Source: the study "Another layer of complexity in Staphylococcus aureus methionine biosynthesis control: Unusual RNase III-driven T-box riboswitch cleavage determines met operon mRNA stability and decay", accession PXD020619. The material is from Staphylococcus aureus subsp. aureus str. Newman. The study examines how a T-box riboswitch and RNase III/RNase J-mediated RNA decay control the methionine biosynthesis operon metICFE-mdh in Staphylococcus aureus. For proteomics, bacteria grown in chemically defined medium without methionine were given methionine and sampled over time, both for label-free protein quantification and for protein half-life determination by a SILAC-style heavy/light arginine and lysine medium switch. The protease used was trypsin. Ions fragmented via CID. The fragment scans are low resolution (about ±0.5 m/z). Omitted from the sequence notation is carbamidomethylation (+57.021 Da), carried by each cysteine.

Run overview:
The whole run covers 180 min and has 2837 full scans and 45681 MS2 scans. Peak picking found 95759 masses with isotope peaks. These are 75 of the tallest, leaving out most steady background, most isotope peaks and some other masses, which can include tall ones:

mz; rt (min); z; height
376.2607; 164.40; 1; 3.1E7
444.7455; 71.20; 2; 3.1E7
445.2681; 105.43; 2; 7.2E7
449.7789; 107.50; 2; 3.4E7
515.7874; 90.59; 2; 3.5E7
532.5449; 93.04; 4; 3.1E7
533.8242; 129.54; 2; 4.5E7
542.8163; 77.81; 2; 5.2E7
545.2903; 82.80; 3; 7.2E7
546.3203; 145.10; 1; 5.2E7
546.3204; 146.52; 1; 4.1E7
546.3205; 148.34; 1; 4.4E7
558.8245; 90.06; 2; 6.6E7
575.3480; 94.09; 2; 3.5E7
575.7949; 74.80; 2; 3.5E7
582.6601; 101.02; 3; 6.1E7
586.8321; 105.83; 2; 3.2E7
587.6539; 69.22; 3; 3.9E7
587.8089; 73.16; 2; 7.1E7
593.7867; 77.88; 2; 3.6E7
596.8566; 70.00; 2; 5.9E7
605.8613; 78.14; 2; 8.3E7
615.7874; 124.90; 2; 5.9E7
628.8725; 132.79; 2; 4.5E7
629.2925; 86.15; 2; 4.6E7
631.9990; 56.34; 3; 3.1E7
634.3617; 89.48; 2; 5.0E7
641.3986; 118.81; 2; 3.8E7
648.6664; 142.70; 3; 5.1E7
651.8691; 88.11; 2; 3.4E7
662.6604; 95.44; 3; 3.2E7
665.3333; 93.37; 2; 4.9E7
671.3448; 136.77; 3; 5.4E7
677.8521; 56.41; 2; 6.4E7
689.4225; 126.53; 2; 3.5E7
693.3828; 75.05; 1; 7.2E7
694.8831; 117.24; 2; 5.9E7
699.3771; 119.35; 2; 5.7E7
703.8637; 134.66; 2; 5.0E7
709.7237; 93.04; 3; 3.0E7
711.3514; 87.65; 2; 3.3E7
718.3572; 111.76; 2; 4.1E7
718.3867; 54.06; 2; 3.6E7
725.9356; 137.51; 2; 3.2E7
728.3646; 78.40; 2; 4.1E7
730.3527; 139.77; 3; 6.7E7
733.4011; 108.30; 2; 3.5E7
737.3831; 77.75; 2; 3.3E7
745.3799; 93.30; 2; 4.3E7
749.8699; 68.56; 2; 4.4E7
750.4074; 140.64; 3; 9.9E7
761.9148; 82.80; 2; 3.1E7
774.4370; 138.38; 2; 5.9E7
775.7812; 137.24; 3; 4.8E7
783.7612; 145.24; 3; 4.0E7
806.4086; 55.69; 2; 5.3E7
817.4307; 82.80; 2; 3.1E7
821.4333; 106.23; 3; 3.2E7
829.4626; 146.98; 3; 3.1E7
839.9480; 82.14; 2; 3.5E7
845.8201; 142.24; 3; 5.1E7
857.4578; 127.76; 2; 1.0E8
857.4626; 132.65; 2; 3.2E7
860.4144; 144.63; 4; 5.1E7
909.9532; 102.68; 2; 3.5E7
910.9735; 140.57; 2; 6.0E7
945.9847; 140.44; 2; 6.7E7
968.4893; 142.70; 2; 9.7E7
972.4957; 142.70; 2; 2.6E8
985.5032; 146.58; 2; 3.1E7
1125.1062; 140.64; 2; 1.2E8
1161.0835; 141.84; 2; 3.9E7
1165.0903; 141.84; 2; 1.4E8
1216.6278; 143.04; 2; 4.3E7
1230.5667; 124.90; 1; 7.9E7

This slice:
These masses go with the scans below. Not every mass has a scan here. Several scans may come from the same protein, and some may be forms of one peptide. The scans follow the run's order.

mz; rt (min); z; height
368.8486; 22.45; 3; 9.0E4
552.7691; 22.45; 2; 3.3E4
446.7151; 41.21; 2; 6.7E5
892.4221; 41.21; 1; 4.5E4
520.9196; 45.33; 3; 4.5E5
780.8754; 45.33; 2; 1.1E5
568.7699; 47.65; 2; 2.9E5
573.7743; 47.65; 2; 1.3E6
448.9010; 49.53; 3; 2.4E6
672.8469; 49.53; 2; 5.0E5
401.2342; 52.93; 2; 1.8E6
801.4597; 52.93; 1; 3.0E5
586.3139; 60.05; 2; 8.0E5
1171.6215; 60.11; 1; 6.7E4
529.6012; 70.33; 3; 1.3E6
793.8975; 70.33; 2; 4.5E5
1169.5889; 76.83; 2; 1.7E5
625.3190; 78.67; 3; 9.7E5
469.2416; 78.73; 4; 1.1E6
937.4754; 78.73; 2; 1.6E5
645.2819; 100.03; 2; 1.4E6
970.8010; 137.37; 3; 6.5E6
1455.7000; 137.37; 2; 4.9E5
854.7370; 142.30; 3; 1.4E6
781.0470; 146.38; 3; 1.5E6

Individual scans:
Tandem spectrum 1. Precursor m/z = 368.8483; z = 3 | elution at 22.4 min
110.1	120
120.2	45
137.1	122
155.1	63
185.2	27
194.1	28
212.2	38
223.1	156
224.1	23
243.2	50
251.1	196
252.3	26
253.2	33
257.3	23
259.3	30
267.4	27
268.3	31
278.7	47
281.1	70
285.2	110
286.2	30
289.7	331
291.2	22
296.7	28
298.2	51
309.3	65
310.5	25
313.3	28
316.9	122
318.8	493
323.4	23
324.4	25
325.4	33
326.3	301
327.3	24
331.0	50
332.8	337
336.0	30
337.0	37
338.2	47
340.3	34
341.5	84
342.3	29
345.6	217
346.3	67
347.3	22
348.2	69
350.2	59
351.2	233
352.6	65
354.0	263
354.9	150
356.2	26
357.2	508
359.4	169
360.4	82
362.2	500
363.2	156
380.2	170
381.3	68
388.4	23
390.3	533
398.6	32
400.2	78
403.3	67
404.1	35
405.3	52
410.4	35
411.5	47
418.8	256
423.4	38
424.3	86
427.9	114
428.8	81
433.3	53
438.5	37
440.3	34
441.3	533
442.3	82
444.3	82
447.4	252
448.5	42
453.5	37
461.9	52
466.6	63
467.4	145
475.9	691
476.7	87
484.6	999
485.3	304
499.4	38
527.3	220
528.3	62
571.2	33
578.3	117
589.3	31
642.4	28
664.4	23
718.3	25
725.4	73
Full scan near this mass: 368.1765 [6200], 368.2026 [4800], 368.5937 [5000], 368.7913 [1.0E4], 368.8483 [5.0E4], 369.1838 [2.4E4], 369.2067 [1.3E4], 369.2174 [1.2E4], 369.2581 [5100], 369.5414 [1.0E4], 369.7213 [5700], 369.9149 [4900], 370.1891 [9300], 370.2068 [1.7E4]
Peptide candidates: {"HIEFHDNGK(+8)": 0.99}
Protein: Uncharacterized protein SAV1921 (SAV1921, Q99SW6)
Fragment matches: {"y_8++": 484.6, "b_8++": 475.9, "b_6++": 390.3, "y_4": 441.3, "b_3-H2O": 362.2, "b_5++": 332.8, "y_5++": 289.7, "y_3": 326.3, "y_7-H2O++": 418.8, "b_7++": 447.4, "b_4": 527.3, "b_2": 251.1, "b_3": 380.2, "a_2": 223.1, "imm. H": 110.1, "y_5": 578.3, "y_7++": 427.9, "y_4 isotope": 442.3, "y_6": 725.4, "y_1": 155.1, "b_4 isotope": 528.3, "imm. F": 120.2, "y_2": 212.2, "b_5": 664.4}

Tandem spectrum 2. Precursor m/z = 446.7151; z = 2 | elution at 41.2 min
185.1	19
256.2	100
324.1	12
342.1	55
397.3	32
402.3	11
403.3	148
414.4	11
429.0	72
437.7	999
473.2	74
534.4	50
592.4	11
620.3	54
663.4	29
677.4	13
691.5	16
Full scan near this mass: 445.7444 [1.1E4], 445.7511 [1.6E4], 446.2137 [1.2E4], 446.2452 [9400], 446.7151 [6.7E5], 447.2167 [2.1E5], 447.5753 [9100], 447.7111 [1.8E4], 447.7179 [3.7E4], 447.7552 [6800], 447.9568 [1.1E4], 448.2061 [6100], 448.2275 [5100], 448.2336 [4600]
Peptide candidates: {"QTEMFAR(+10)": 0.99}
Protein: Catalase (katA, Q99UE2) (or a close relative)
Fragment matches: {"precursor-H2O++": 437.7, "y_3": 403.3, "y_2": 256.2, "b_4-NH3": 473.2, "b_3-NH3": 342.1, "b_5-NH3": 620.3, "y_4": 534.4, "y_5": 663.4}

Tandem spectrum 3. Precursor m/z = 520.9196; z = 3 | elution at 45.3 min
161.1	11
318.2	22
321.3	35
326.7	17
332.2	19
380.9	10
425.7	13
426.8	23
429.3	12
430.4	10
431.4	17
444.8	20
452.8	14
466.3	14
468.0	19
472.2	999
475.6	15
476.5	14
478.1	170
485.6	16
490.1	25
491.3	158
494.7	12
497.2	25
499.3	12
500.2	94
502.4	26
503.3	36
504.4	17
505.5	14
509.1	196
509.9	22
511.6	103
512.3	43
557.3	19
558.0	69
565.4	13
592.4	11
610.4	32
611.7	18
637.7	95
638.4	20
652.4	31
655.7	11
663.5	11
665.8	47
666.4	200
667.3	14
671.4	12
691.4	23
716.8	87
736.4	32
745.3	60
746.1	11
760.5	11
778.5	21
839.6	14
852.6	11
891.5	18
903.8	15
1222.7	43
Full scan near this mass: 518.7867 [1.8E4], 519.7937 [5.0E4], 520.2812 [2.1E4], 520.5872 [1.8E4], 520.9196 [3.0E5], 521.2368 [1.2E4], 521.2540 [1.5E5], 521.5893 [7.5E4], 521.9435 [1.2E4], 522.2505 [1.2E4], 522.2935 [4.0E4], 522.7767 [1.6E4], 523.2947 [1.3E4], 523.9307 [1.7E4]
Peptide candidates: {"AGTGCYVSISEDK(+8)R(+10)": 0.99}
Protein: Uncharacterized protein SAV1921 (SAV1921, Q99SW6)
Fragment matches: {"y_12-H2O+++": 472.2, "y_11++": 666.4, "y_13-H2O+++": 491.3, "y_10++": 637.7, "y_12++": 716.8, "y_9++": 558.0, "y_13++": 745.3, "b_12-H2O": 1222.7, "y_2": 321.3, "y_13-H2O++": 736.4, "b_6": 610.4, "y_5": 652.4, "b_10-H2O++": 490.1, "b_7-H2O": 691.4, "y_7++": 426.8, "b_8-H2O": 778.5, "y_11+++": 444.8}

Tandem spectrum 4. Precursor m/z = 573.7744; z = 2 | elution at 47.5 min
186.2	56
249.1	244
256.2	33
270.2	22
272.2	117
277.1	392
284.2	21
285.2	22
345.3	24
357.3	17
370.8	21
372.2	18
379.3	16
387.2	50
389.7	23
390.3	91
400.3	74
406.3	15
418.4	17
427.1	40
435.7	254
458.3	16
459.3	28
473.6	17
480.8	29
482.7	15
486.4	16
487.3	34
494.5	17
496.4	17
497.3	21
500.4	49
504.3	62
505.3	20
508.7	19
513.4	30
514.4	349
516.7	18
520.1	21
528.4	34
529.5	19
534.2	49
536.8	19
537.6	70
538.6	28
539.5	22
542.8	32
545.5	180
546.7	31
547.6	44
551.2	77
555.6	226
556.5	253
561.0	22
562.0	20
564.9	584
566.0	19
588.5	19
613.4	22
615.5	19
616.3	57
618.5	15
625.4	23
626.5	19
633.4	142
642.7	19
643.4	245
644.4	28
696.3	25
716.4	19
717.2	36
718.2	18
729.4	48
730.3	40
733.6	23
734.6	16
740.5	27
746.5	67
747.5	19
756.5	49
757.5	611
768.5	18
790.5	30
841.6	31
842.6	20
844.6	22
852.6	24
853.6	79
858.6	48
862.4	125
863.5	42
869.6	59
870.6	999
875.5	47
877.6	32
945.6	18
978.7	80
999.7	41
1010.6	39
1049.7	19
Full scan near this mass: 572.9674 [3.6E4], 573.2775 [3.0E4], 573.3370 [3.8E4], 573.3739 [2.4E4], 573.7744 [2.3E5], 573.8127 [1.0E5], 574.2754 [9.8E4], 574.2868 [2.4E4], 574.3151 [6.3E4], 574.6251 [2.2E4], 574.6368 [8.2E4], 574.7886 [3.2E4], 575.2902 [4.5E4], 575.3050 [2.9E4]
Peptide candidates: {"FELNENQSR(+10)": 0.99}
Protein: Uncharacterized protein SAV1921 (SAV1921, Q99SW6)
Fragment matches: {"y_7": 870.6, "y_6": 757.5, "precursor-H2O++": 564.9, "b_2": 277.1, "y_4": 514.4, "y_7++": 435.7, "y_5": 643.4, "a_2": 249.1, "b_5": 633.4, "y_2": 272.2, "b_3": 390.3, "y_7-NH3": 853.6, "y_3": 400.3, "b_4": 504.3, "b_5-NH3": 616.3, "b_6-H2O": 729.4, "b_7": 875.5, "y_8": 999.7, "b_4-NH3": 487.3, "y_5 isotope": 644.4, "y_6-NH3": 740.5, "y_5-H2O": 625.4, "y_4-NH3": 497.3, "b_4 isotope": 505.3}

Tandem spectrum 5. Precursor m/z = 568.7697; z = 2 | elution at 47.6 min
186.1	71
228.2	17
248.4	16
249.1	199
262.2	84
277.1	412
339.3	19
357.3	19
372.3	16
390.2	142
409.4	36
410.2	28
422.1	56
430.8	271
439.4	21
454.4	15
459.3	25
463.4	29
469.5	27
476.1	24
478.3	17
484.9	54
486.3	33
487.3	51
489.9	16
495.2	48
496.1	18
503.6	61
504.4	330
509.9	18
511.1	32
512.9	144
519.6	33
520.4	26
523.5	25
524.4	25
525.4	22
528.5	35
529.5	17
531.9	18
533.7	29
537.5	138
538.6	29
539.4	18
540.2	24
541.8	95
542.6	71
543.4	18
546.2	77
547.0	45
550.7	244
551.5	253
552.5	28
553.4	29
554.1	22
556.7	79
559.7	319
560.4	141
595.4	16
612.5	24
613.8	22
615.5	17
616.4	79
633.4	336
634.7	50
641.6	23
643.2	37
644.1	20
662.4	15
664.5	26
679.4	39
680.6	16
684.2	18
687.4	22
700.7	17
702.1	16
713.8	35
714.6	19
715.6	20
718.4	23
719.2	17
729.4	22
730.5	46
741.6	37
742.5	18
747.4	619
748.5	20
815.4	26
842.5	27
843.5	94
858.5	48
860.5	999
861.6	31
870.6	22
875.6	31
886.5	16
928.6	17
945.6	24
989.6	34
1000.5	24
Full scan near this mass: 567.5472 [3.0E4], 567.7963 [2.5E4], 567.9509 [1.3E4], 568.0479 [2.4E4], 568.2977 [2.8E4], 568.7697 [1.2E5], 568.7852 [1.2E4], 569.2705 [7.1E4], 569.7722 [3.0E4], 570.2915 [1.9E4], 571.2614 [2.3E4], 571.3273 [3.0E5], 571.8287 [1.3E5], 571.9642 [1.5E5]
Relative to scan 4, the neutral mass is about 10.01 Da lighter. The peaks in common include scan 4's b_2 and b_7. Shifted by that mass: scan 4's y_2 to 262.2, y_4 to 504.4, y_5 to 633.4, y_6 to 747.4, y_7 to 860.5.
Peptide candidates: {"FELNENQSR": 0.99}
Protein: Uncharacterized protein SAV1921 (SAV1921, Q99SW6)
Fragment matches: {"y_7": 860.5, "y_6": 747.4, "b_2": 277.1, "y_5": 633.4, "y_4": 504.4, "precursor-H2O++": 559.7, "y_7++": 430.8, "a_2": 249.1, "b_3 or y_3": 390.2, "y_7-NH3": 843.5, "y_2": 262.2, "y_8": 989.6, "y_7 isotope": 861.6, "b_7": 875.6, "y_7-H2O": 842.5, "y_6 isotope": 748.5}

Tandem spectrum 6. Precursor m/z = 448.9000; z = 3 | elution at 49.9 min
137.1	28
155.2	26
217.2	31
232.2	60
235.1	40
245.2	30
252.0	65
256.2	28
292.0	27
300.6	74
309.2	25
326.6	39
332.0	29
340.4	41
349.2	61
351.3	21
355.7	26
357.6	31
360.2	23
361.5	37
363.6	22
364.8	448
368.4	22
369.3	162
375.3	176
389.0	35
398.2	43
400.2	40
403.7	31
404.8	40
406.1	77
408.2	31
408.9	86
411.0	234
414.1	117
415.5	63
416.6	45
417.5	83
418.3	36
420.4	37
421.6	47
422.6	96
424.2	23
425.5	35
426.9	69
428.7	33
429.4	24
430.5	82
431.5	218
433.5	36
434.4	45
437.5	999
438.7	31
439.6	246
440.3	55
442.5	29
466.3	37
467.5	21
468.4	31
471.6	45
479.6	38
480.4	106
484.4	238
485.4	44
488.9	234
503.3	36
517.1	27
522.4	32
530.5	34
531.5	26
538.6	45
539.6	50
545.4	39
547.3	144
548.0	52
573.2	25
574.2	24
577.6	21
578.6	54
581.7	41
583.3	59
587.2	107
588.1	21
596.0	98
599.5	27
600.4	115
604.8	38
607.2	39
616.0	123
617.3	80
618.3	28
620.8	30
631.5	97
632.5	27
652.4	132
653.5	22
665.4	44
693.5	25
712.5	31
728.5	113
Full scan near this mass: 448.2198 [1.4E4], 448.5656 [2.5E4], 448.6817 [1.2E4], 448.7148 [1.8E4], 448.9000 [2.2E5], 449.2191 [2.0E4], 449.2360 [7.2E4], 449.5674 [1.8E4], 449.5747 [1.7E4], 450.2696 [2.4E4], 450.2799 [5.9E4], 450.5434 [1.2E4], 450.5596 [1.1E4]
Peptide candidates: {"NHK(+8)DNPFDLTK(+8)": 0.99}
Protein: Catalase (katA, Q99UE2) (or a close relative)
Fragment matches: {"y_6++": 364.8, "y_4": 484.4, "y_10+++": 411.0, "b_8++": 488.9, "b_7++": 431.5, "y_3": 369.3, "y_9++": 547.3, "y_10++": 616.0, "b_5-NH3": 600.4, "y_6": 728.5, "b_10++": 596.0, "y_5": 631.5, "b_5": 617.3, "b_4": 503.3, "y_2": 256.2, "b_5 isotope": 618.3, "y_5 isotope": 632.5, "y_1": 155.2}

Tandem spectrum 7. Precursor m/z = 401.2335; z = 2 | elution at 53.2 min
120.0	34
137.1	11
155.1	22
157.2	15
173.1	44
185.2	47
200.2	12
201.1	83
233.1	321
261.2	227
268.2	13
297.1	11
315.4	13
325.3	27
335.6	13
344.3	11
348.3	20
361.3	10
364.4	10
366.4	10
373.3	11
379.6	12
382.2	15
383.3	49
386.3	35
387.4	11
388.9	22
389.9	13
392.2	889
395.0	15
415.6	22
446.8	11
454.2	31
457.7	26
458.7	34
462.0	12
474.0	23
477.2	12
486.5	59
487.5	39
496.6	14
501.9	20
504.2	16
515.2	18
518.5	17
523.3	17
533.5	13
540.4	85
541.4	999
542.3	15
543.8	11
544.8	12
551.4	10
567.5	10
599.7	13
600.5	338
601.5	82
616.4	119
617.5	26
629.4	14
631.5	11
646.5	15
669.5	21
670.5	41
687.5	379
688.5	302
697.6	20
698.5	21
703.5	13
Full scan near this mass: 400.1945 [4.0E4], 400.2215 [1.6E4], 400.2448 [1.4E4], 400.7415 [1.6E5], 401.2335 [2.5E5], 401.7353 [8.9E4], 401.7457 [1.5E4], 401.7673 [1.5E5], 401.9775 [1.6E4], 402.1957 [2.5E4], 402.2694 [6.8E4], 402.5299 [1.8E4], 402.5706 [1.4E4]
Peptide candidates: {"IFSEIGK(+8)": 0.95}
Protein: Catalase (katA, Q99UE2) (or a close relative)
Fragment matches: {"y_5": 541.4, "precursor-H2O++": 392.2, "a_2": 233.1, "y_6": 688.5, "b_2": 261.2, "y_6-H2O": 670.5, "imm. F": 120.0, "y_4": 454.2, "y_3": 325.3, "y_1": 155.1, "b_3": 348.3, "y_5 isotope": 542.3}

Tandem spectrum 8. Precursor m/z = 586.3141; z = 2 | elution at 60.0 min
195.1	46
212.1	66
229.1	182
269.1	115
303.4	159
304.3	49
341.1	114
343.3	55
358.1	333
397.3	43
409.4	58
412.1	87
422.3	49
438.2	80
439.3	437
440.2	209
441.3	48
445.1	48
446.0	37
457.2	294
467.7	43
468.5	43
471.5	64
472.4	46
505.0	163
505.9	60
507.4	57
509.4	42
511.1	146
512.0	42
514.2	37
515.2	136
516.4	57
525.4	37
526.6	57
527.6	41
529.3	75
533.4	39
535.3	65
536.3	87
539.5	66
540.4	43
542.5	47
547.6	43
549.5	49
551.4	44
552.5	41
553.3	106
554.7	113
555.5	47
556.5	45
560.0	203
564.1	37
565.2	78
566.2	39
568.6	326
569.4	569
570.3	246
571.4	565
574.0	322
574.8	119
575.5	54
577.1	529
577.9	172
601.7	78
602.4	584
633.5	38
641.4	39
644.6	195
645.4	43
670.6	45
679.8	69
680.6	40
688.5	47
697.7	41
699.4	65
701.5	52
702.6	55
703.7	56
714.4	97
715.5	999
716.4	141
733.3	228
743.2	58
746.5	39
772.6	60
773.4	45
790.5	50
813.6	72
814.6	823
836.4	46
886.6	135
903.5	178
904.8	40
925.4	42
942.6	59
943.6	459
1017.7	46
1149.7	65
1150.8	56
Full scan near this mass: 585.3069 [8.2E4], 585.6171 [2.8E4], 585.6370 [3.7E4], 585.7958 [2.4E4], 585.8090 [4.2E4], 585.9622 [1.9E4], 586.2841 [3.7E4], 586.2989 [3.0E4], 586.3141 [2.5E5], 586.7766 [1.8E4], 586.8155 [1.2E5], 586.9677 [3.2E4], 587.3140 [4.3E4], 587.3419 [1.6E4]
Peptide candidates: {"NNEVLYGINK(+8)": 0.99}
Protein: Uncharacterized protein SAV1921 (SAV1921, Q99SW6)
Fragment matches: {"y_6": 715.5, "y_7": 814.6, "y_5": 602.4, "precursor-H2O++": 577.1, "y_8": 943.6, "y_4": 439.3, "b_3": 358.1, "b_4": 457.2, "b_5": 570.3, "b_6": 733.3, "b_2": 229.1, "b_8": 903.5, "b_8-NH3": 886.6, "y_2": 269.1, "b_3-NH3": 341.1, "b_5-NH3": 553.3, "b_2-NH3": 212.1, "b_7": 790.5, "y_4-NH3": 422.3, "b_9": 1017.7}

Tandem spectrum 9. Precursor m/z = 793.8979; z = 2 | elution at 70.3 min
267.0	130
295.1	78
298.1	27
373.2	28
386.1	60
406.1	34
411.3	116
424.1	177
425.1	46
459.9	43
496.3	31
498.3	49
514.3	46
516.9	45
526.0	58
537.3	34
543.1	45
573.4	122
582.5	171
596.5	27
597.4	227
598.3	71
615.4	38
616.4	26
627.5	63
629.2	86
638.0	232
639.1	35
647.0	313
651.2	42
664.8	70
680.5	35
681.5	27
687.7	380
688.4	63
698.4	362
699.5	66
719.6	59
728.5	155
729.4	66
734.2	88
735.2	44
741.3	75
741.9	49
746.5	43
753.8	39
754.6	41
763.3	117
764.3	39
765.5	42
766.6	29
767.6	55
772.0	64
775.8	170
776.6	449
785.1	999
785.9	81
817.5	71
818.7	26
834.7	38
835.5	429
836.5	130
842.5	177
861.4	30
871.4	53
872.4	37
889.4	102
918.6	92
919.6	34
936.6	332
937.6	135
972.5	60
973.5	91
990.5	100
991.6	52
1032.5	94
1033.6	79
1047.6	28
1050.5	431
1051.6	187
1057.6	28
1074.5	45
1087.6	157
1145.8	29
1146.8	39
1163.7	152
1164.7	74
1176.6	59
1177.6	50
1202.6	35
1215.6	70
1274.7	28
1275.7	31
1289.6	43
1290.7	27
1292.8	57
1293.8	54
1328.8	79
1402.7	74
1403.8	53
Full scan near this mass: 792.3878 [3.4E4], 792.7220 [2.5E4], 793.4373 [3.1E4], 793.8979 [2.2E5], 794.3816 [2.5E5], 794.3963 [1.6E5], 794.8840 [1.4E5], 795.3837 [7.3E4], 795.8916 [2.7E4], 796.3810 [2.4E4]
Peptide candidates: {"MYELNTHTGEIIR(+10)": 0.99}
Protein: Uncharacterized protein SAV1921 (SAV1921, Q99SW6)
Fragment matches: {"precursor-H2O++": 785.1, "y_9": 1050.5, "y_7": 835.5, "y_6": 698.4, "y_8": 936.6, "y_11++": 647.0, "y_11-H2O++": 638.0, "y_5": 597.4, "y_9 isotope": 1051.6, "b_3": 424.1, "y_10++": 582.5, "y_12++": 728.5, "y_10": 1163.7, "y_8 isotope": 937.6, "y_7 isotope": 836.5, "a_2": 267.0, "y_10-H2O++": 573.4, "y_3": 411.3, "b_7": 889.4, "b_8": 990.5, "y_9-H2O": 1032.5, "y_8-H2O": 918.6, "b_8-NH3": 973.5, "b_2": 295.1, "y_10 isotope": 1164.7, "b_12": 1402.7, "y_5 isotope": 598.3, "y_7-H2O": 817.5, "y_6 isotope": 699.5, "b_8-H2O": 972.5, "b_10": 1176.6, "y_11": 1292.8, "y_11 isotope": 1293.8, "b_7-H2O": 871.4, "b_12 isotope": 1403.8, "b_8 isotope": 991.6, "b_10 isotope": 1177.6, "b_3 isotope": 425.1, "b_11": 1289.6, "b_5": 651.2, "y_6-H2O": 680.5, "b_3-H2O": 406.1, "b_4": 537.3, "y_8-H2O isotope": 919.6, "y_11-NH3": 1275.7, "a_7": 861.4, "y_10-H2O": 1145.8, "b_9": 1047.6, "y_11-H2O": 1274.7, "b_11 isotope": 1290.7, "y_7-H2O isotope": 818.7}

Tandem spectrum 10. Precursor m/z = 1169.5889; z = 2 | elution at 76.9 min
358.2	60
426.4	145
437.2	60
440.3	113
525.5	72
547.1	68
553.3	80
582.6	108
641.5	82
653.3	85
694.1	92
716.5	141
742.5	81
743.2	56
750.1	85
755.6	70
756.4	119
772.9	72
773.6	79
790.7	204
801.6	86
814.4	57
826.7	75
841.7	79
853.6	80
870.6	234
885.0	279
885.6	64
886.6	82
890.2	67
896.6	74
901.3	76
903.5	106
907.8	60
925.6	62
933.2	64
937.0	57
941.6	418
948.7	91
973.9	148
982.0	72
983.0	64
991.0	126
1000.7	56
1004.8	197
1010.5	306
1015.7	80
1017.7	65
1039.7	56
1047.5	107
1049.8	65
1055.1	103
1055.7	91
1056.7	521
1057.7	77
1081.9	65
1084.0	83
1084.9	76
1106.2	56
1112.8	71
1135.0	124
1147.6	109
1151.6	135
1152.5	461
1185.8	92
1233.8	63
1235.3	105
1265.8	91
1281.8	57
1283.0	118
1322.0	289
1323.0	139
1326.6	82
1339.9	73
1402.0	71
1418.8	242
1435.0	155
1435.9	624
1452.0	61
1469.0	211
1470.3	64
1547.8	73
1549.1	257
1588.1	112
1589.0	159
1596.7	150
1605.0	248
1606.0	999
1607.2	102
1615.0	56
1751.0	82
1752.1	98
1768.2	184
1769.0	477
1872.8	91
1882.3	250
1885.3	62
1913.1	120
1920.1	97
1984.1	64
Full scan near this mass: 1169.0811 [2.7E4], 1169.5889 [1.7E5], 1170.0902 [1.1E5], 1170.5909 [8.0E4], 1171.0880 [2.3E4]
Compared with scan 8, the neutral mass is about 1166.55 Da heavier. The peaks in common include that scan's b_3, b_7, b_8 and b_9. Shifted by that mass: that scan's y_2 to 1435.9 (y_13 here), y_4 to 1606.0 (y_15 here), y_5 to 1769.0 (y_16 here), y_6 to 1882.3 (y_17 here).
Peptide candidates: {"NNEVLYGINK(+8)EGEQCGVASLK(+8)": 0.99}
Protein: Uncharacterized protein SAV1921 (SAV1921, Q99SW6)
Fragment matches: {"y_15": 1606.0, "y_13": 1435.9, "y_10": 1056.7, "y_16": 1769.0, "y_17++": 941.6, "y_12": 1322.0, "y_14": 1549.1, "y_17": 1882.3, "y_13-NH3": 1418.8, "y_8": 870.6, "b_13": 1469.0, "b_7": 790.7, "y_15-NH3": 1589.0, "b_14": 1596.7, "y_4": 426.4, "b_6-NH3": 716.5, "y_12 isotope": 1323.0, "b_17": 1913.1, "b_11": 1283.0, "b_4-NH3": 440.3, "y_15-H2O": 1588.1, "y_6": 582.6, "b_8": 903.5, "y_16-NH3": 1752.1, "y_11": 1185.8, "b_11-NH3": 1265.8, "y_19++": 1055.7, "y_16-H2O": 1751.0, "b_8-NH3": 886.6, "y_7": 742.5, "b_5-NH3": 553.3, "y_8-NH3": 853.6, "b_7-NH3": 773.6, "y_10 isotope": 1057.7, "b_12": 1339.9, "y_5": 525.5, "y_20++": 1112.8, "b_9": 1017.7, "b_8-H2O": 885.6, "b_18": 1984.1, "b_13-NH3": 1452.0, "b_3": 358.2, "b_9-NH3": 1000.7, "y_10-NH3": 1039.7}

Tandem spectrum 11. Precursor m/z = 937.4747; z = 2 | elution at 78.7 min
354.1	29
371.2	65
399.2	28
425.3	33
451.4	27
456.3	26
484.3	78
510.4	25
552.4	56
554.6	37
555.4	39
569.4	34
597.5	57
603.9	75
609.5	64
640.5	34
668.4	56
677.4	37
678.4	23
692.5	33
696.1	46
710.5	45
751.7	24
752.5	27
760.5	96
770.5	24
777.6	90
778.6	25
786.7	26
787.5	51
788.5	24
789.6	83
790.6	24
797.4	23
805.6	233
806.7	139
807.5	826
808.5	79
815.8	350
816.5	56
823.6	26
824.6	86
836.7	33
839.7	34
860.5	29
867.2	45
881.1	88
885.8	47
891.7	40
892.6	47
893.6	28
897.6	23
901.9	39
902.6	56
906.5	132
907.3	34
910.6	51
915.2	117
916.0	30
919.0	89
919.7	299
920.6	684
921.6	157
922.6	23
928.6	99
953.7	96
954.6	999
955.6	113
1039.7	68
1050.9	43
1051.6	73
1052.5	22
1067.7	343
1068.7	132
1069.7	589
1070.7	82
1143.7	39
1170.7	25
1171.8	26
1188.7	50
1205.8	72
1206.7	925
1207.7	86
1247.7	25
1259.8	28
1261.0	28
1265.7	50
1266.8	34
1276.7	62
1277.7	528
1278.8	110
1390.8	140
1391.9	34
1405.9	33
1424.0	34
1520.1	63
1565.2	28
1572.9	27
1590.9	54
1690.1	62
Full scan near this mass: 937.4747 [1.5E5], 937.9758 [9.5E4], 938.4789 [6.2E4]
Peptide candidates: {"LIQELAHDFPTGTHER(+10)": 0.99}
Protein: Uncharacterized protein SAV1921 (SAV1921, Q99SW6)
Fragment matches: {"y_8": 954.6, "y_10": 1206.7, "y_7": 807.5, "b_8": 920.6, "y_9": 1069.7, "y_11": 1277.7, "y_14-H2O++": 815.8, "b_9": 1067.7, "b_7": 805.6, "b_8 isotope": 921.6, "y_12": 1390.8, "b_7 isotope": 806.7, "b_9 isotope": 1068.7, "y_8 isotope": 955.6, "y_11 isotope": 1278.8, "precursor-H2O++": 928.6, "y_13++": 760.5, "a_7": 777.6, "y_15++": 881.1, "y_14++": 824.6, "y_10 isotope": 1207.7, "y_9 isotope": 1070.7, "y_7 isotope": 808.5, "y_10++": 603.9, "y_9-H2O": 1051.6, "a_9": 1039.7, "y_5": 609.5, "b_5": 597.5, "b_6": 668.4, "b_8-H2O": 902.6, "y_4": 552.4, "b_7-H2O": 787.5, "b_11": 1265.7, "y_10-H2O": 1188.7, "a_8": 892.6, "y_6": 710.5, "a_5": 569.4, "b_11 isotope": 1266.8, "a_6": 640.5, "b_13": 1424.0, "y_12 isotope": 1391.9, "y_6-H2O": 692.5, "b_13-H2O": 1405.9, "y_3": 451.4, "b_11-H2O": 1247.7}

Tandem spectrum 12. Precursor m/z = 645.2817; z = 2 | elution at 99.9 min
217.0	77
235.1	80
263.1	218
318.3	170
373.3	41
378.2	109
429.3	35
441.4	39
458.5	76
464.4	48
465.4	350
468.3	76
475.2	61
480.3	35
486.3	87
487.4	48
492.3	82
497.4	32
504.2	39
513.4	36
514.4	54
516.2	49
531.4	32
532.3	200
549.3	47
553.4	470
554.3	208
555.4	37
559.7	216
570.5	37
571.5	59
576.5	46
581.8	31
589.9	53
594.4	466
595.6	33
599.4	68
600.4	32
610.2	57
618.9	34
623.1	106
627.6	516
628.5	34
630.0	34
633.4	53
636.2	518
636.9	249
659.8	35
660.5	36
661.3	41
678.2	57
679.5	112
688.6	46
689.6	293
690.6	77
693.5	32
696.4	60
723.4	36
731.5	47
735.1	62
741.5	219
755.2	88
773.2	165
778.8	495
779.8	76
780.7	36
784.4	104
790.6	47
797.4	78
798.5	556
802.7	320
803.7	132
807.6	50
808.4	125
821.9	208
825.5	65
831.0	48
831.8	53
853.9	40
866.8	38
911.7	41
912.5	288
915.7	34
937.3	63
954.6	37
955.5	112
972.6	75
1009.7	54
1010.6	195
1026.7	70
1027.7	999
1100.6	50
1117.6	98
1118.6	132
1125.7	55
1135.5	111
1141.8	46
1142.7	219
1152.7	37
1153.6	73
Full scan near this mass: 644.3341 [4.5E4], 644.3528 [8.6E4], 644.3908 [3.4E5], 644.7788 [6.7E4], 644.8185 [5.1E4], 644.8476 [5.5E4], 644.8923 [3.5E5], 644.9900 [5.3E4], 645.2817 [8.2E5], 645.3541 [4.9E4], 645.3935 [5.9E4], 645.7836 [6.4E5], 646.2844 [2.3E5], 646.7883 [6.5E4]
Peptide candidates: {"FDDNGFEFYK(+8)": 0.99}
Protein: Uncharacterized protein SAV1921 (SAV1921, Q99SW6)
Fragment matches: {"y_8": 1027.7, "y_6": 798.5, "precursor-H2O++": 636.2, "y_4": 594.4, "y_3": 465.4, "y_7": 912.5, "y_5": 741.5, "y_9": 1142.7, "b_5-NH3": 532.3, "y_8-NH3": 1010.6, "y_2": 318.3, "b_7-NH3": 808.4, "b_8-NH3": 955.5, "b_9": 1135.5, "b_3": 378.2, "b_9-H2O": 1117.6, "b_4": 492.3, "a_2": 235.1, "a_7": 797.4, "b_8": 972.6, "b_7": 825.5, "b_4-NH3": 475.2, "b_6": 696.4, "b_5": 549.3, "y_4-H2O": 576.5, "y_4 isotope": 595.6, "b_5-H2O": 531.4}

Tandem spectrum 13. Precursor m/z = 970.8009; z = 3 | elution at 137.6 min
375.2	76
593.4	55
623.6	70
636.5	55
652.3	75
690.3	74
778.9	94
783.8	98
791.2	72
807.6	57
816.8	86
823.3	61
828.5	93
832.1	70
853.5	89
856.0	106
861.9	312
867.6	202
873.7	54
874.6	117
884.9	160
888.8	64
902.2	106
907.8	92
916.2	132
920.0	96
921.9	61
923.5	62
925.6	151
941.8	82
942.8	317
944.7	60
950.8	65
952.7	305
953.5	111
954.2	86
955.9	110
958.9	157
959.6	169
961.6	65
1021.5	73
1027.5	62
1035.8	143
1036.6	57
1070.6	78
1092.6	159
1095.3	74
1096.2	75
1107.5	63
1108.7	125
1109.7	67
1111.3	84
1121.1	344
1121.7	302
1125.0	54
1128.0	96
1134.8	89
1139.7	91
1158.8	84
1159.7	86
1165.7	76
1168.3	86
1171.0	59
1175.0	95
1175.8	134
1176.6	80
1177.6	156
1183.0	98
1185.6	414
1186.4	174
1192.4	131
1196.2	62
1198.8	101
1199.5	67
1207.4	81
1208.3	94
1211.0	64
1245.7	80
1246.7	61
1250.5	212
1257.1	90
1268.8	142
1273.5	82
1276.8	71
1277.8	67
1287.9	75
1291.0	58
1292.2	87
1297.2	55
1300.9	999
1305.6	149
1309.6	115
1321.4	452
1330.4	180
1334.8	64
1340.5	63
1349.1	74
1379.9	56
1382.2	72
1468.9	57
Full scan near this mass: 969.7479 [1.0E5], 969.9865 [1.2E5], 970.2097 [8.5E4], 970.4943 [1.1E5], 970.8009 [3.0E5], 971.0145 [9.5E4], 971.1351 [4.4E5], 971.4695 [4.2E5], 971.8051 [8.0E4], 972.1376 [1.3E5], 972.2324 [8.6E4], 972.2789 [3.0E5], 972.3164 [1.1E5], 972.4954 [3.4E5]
Peptide candidates: {"FYTEEGNWDLVGNNTPVFFFR(+10)DPK(+8)": 0.99}
Protein: Catalase (katA, Q99UE2) (or a close relative)
Fragment matches: {"y_22++": 1300.9, "b_22-H2O++": 1321.4, "y_20++": 1185.6, "y_19++": 1121.1, "y_16++": 942.8, "b_15-H2O++": 861.9, "y_21++": 1250.5, "y_22+++": 867.6, "b_22++": 1330.4, "y_15++": 884.9, "y_18++": 1092.6, "y_17++": 1035.8, "y_13++": 778.9, "y_14++": 828.5, "b_5-H2O": 652.3, "y_23++": 1382.2, "b_8": 1027.5, "b_7-H2O": 823.3, "y_10++": 636.5}

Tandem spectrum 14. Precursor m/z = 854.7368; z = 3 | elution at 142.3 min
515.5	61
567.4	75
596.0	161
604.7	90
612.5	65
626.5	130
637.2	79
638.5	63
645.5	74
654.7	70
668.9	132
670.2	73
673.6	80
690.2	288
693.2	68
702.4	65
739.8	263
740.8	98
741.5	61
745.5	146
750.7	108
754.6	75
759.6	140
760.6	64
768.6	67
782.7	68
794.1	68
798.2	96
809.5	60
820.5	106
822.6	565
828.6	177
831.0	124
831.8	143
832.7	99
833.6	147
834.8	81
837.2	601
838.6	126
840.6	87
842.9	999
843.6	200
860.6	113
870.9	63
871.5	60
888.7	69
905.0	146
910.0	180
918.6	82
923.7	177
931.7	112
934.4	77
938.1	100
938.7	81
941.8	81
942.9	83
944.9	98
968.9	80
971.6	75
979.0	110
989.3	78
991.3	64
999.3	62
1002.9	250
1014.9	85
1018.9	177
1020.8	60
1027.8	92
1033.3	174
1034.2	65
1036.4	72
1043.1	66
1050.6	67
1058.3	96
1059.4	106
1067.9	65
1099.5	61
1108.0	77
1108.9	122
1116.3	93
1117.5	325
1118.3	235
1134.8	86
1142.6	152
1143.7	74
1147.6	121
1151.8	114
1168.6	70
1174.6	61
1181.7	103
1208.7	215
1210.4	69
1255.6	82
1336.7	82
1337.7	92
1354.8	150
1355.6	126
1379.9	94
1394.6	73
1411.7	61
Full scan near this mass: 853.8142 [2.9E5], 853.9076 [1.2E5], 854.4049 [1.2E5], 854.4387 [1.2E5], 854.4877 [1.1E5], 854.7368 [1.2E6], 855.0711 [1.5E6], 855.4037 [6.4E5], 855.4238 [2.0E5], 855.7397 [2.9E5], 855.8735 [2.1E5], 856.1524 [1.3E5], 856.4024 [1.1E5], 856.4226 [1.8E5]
Compared with scan 13, the neutral mass is about 348.19 Da lighter. Shifted by that mass, divided by the ion's charge: that scan's y_14++ to 654.7 (y_11++ here), y_16++ to 768.6 (y_13++ here), y_18++ to 918.6 (y_15++ here).
Peptide candidates: {"FYTEEGNWDLVGNNTPVFFFR(+10)": 0.99}
Protein: Catalase (katA, Q99UE2) (or a close relative)
Fragment matches: {"y_6": 822.6, "y_7": 923.7, "b_9": 1142.6, "b_11": 1354.8, "y_4": 626.5, "b_11 isotope": 1355.6, "y_9": 1151.8, "b_14++": 820.5, "b_19++": 1116.3, "b_11-H2O": 1336.7, "y_15++": 918.6, "b_9 isotope": 1143.7, "y_11++": 654.7, "y_13++": 768.6, "b_12": 1411.7}

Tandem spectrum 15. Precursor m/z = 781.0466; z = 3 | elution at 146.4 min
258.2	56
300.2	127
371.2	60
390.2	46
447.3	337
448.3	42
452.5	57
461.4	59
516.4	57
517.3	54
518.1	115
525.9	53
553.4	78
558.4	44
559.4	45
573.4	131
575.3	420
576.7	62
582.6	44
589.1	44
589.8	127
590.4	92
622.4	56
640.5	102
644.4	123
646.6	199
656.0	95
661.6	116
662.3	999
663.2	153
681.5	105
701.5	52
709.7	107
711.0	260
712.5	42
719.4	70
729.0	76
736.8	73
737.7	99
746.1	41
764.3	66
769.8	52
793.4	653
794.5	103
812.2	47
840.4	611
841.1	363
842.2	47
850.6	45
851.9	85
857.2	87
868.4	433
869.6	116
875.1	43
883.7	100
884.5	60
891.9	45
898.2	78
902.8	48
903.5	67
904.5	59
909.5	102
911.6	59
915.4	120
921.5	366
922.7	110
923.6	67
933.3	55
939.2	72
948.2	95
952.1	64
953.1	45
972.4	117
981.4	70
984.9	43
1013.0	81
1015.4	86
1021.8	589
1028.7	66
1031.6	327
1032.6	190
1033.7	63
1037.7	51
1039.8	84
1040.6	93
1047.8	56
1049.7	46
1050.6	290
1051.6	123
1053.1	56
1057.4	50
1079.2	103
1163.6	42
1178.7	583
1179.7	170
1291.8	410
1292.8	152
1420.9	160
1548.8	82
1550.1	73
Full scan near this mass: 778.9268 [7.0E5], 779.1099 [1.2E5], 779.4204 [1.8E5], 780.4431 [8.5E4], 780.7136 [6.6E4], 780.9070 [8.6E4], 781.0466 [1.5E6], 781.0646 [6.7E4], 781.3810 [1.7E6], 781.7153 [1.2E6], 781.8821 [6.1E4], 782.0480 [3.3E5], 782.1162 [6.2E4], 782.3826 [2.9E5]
Peptide candidates: {"GPLLMQDIYFLEQMSQFDR(+10)": 0.99}
Protein: Catalase (katA, Q99UE2) (or a close relative)
Fragment matches: {"y_5": 662.3, "y_6": 793.4, "b_14++": 840.4, "b_17++": 1021.8, "b_10": 1178.7, "b_8": 868.4, "y_4": 575.3, "b_11": 1291.8, "y_7": 921.5, "y_3": 447.3, "b_9": 1031.6, "y_8": 1050.6, "b_12++": 711.0, "b_11++": 646.6, "b_10 isotope": 1179.7, "b_12": 1420.9, "y_5 isotope": 663.2, "b_11 isotope": 1292.8, "y_9-H2O++": 573.4, "b_10++": 589.8, "y_2": 300.2, "y_5-H2O": 644.4, "y_8 isotope": 1051.6, "y_14++": 915.4, "b_8 isotope": 869.6, "y_7 isotope": 922.7, "y_6 isotope": 794.5, "b_18++": 1079.2, "b_6": 640.5, "y_11++": 737.7, "y_10++": 656.0, "b_16++": 948.2, "y_13++": 851.9, "b_13": 1548.8, "y_7-H2O": 903.5, "y_7++": 461.4, "b_9++": 516.4, "b_6-H2O": 622.4, "y_8++": 525.9, "y_16++": 1037.7, "y_4-NH3": 558.4, "b_15-H2O++": 875.1, "y_9": 1163.6, "y_3 isotope": 448.3}

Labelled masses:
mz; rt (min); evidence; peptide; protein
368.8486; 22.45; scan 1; HIEFHDNGK(+8); SAV1921
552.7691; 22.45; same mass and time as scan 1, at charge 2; HIEFHDNGK(+8); SAV1921
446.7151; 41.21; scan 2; QTEMFAR(+10); katA (or a close relative)
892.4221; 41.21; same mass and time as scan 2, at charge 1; QTEMFAR(+10); katA (or a close relative)
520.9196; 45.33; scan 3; AGTGCYVSISEDK(+8)R(+10); SAV1921
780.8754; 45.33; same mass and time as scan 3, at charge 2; AGTGCYVSISEDK(+8)R(+10); SAV1921
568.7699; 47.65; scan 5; FELNENQSR; SAV1921
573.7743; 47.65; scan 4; FELNENQSR(+10); SAV1921
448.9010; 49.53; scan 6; NHK(+8)DNPFDLTK(+8); katA (or a close relative)
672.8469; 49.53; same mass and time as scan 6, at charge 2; NHK(+8)DNPFDLTK(+8); katA (or a close relative)
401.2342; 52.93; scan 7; IFSEIGK(+8); katA (or a close relative)
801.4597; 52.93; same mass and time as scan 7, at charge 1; IFSEIGK(+8); katA (or a close relative)
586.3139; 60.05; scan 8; NNEVLYGINK(+8); SAV1921
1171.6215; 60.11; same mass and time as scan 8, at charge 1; NNEVLYGINK(+8); SAV1921
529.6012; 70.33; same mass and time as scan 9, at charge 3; MYELNTHTGEIIR(+10); SAV1921
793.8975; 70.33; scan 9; MYELNTHTGEIIR(+10); SAV1921
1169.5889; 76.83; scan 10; NNEVLYGINK(+8)EGEQCGVASLK(+8); SAV1921
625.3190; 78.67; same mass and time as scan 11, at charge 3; LIQELAHDFPTGTHER(+10); SAV1921
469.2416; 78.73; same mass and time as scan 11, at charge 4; LIQELAHDFPTGTHER(+10); SAV1921
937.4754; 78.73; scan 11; LIQELAHDFPTGTHER(+10); SAV1921
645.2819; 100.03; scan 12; FDDNGFEFYK(+8); SAV1921
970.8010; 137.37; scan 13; FYTEEGNWDLVGNNTPVFFFR(+10)DPK(+8); katA (or a close relative)
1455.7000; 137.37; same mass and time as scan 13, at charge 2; FYTEEGNWDLVGNNTPVFFFR(+10)DPK(+8); katA (or a close relative)
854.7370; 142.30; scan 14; FYTEEGNWDLVGNNTPVFFFR(+10); katA (or a close relative)
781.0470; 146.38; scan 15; GPLLMQDIYFLEQMSQFDR(+10); katA (or a close relative)

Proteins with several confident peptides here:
- Scans 1, 3, 4, 5, 8, 9, 10, 11 and 12: 8 peptides of Uncharacterized protein SAV1921 (SAV1921, Q99SW6). These scans cover residues 20-28, 47-67, 85-98, 112-140, 173-182 and 194-202 of its 342 residues.
- Scans 2, 6, 7, 13, 14 and 15: 6 peptides of Catalase (katA, Q99UE2). These scans cover residues 29-47, 80-93, 117-140 and 272-282 of its 505 residues. Each could also come from a close relative.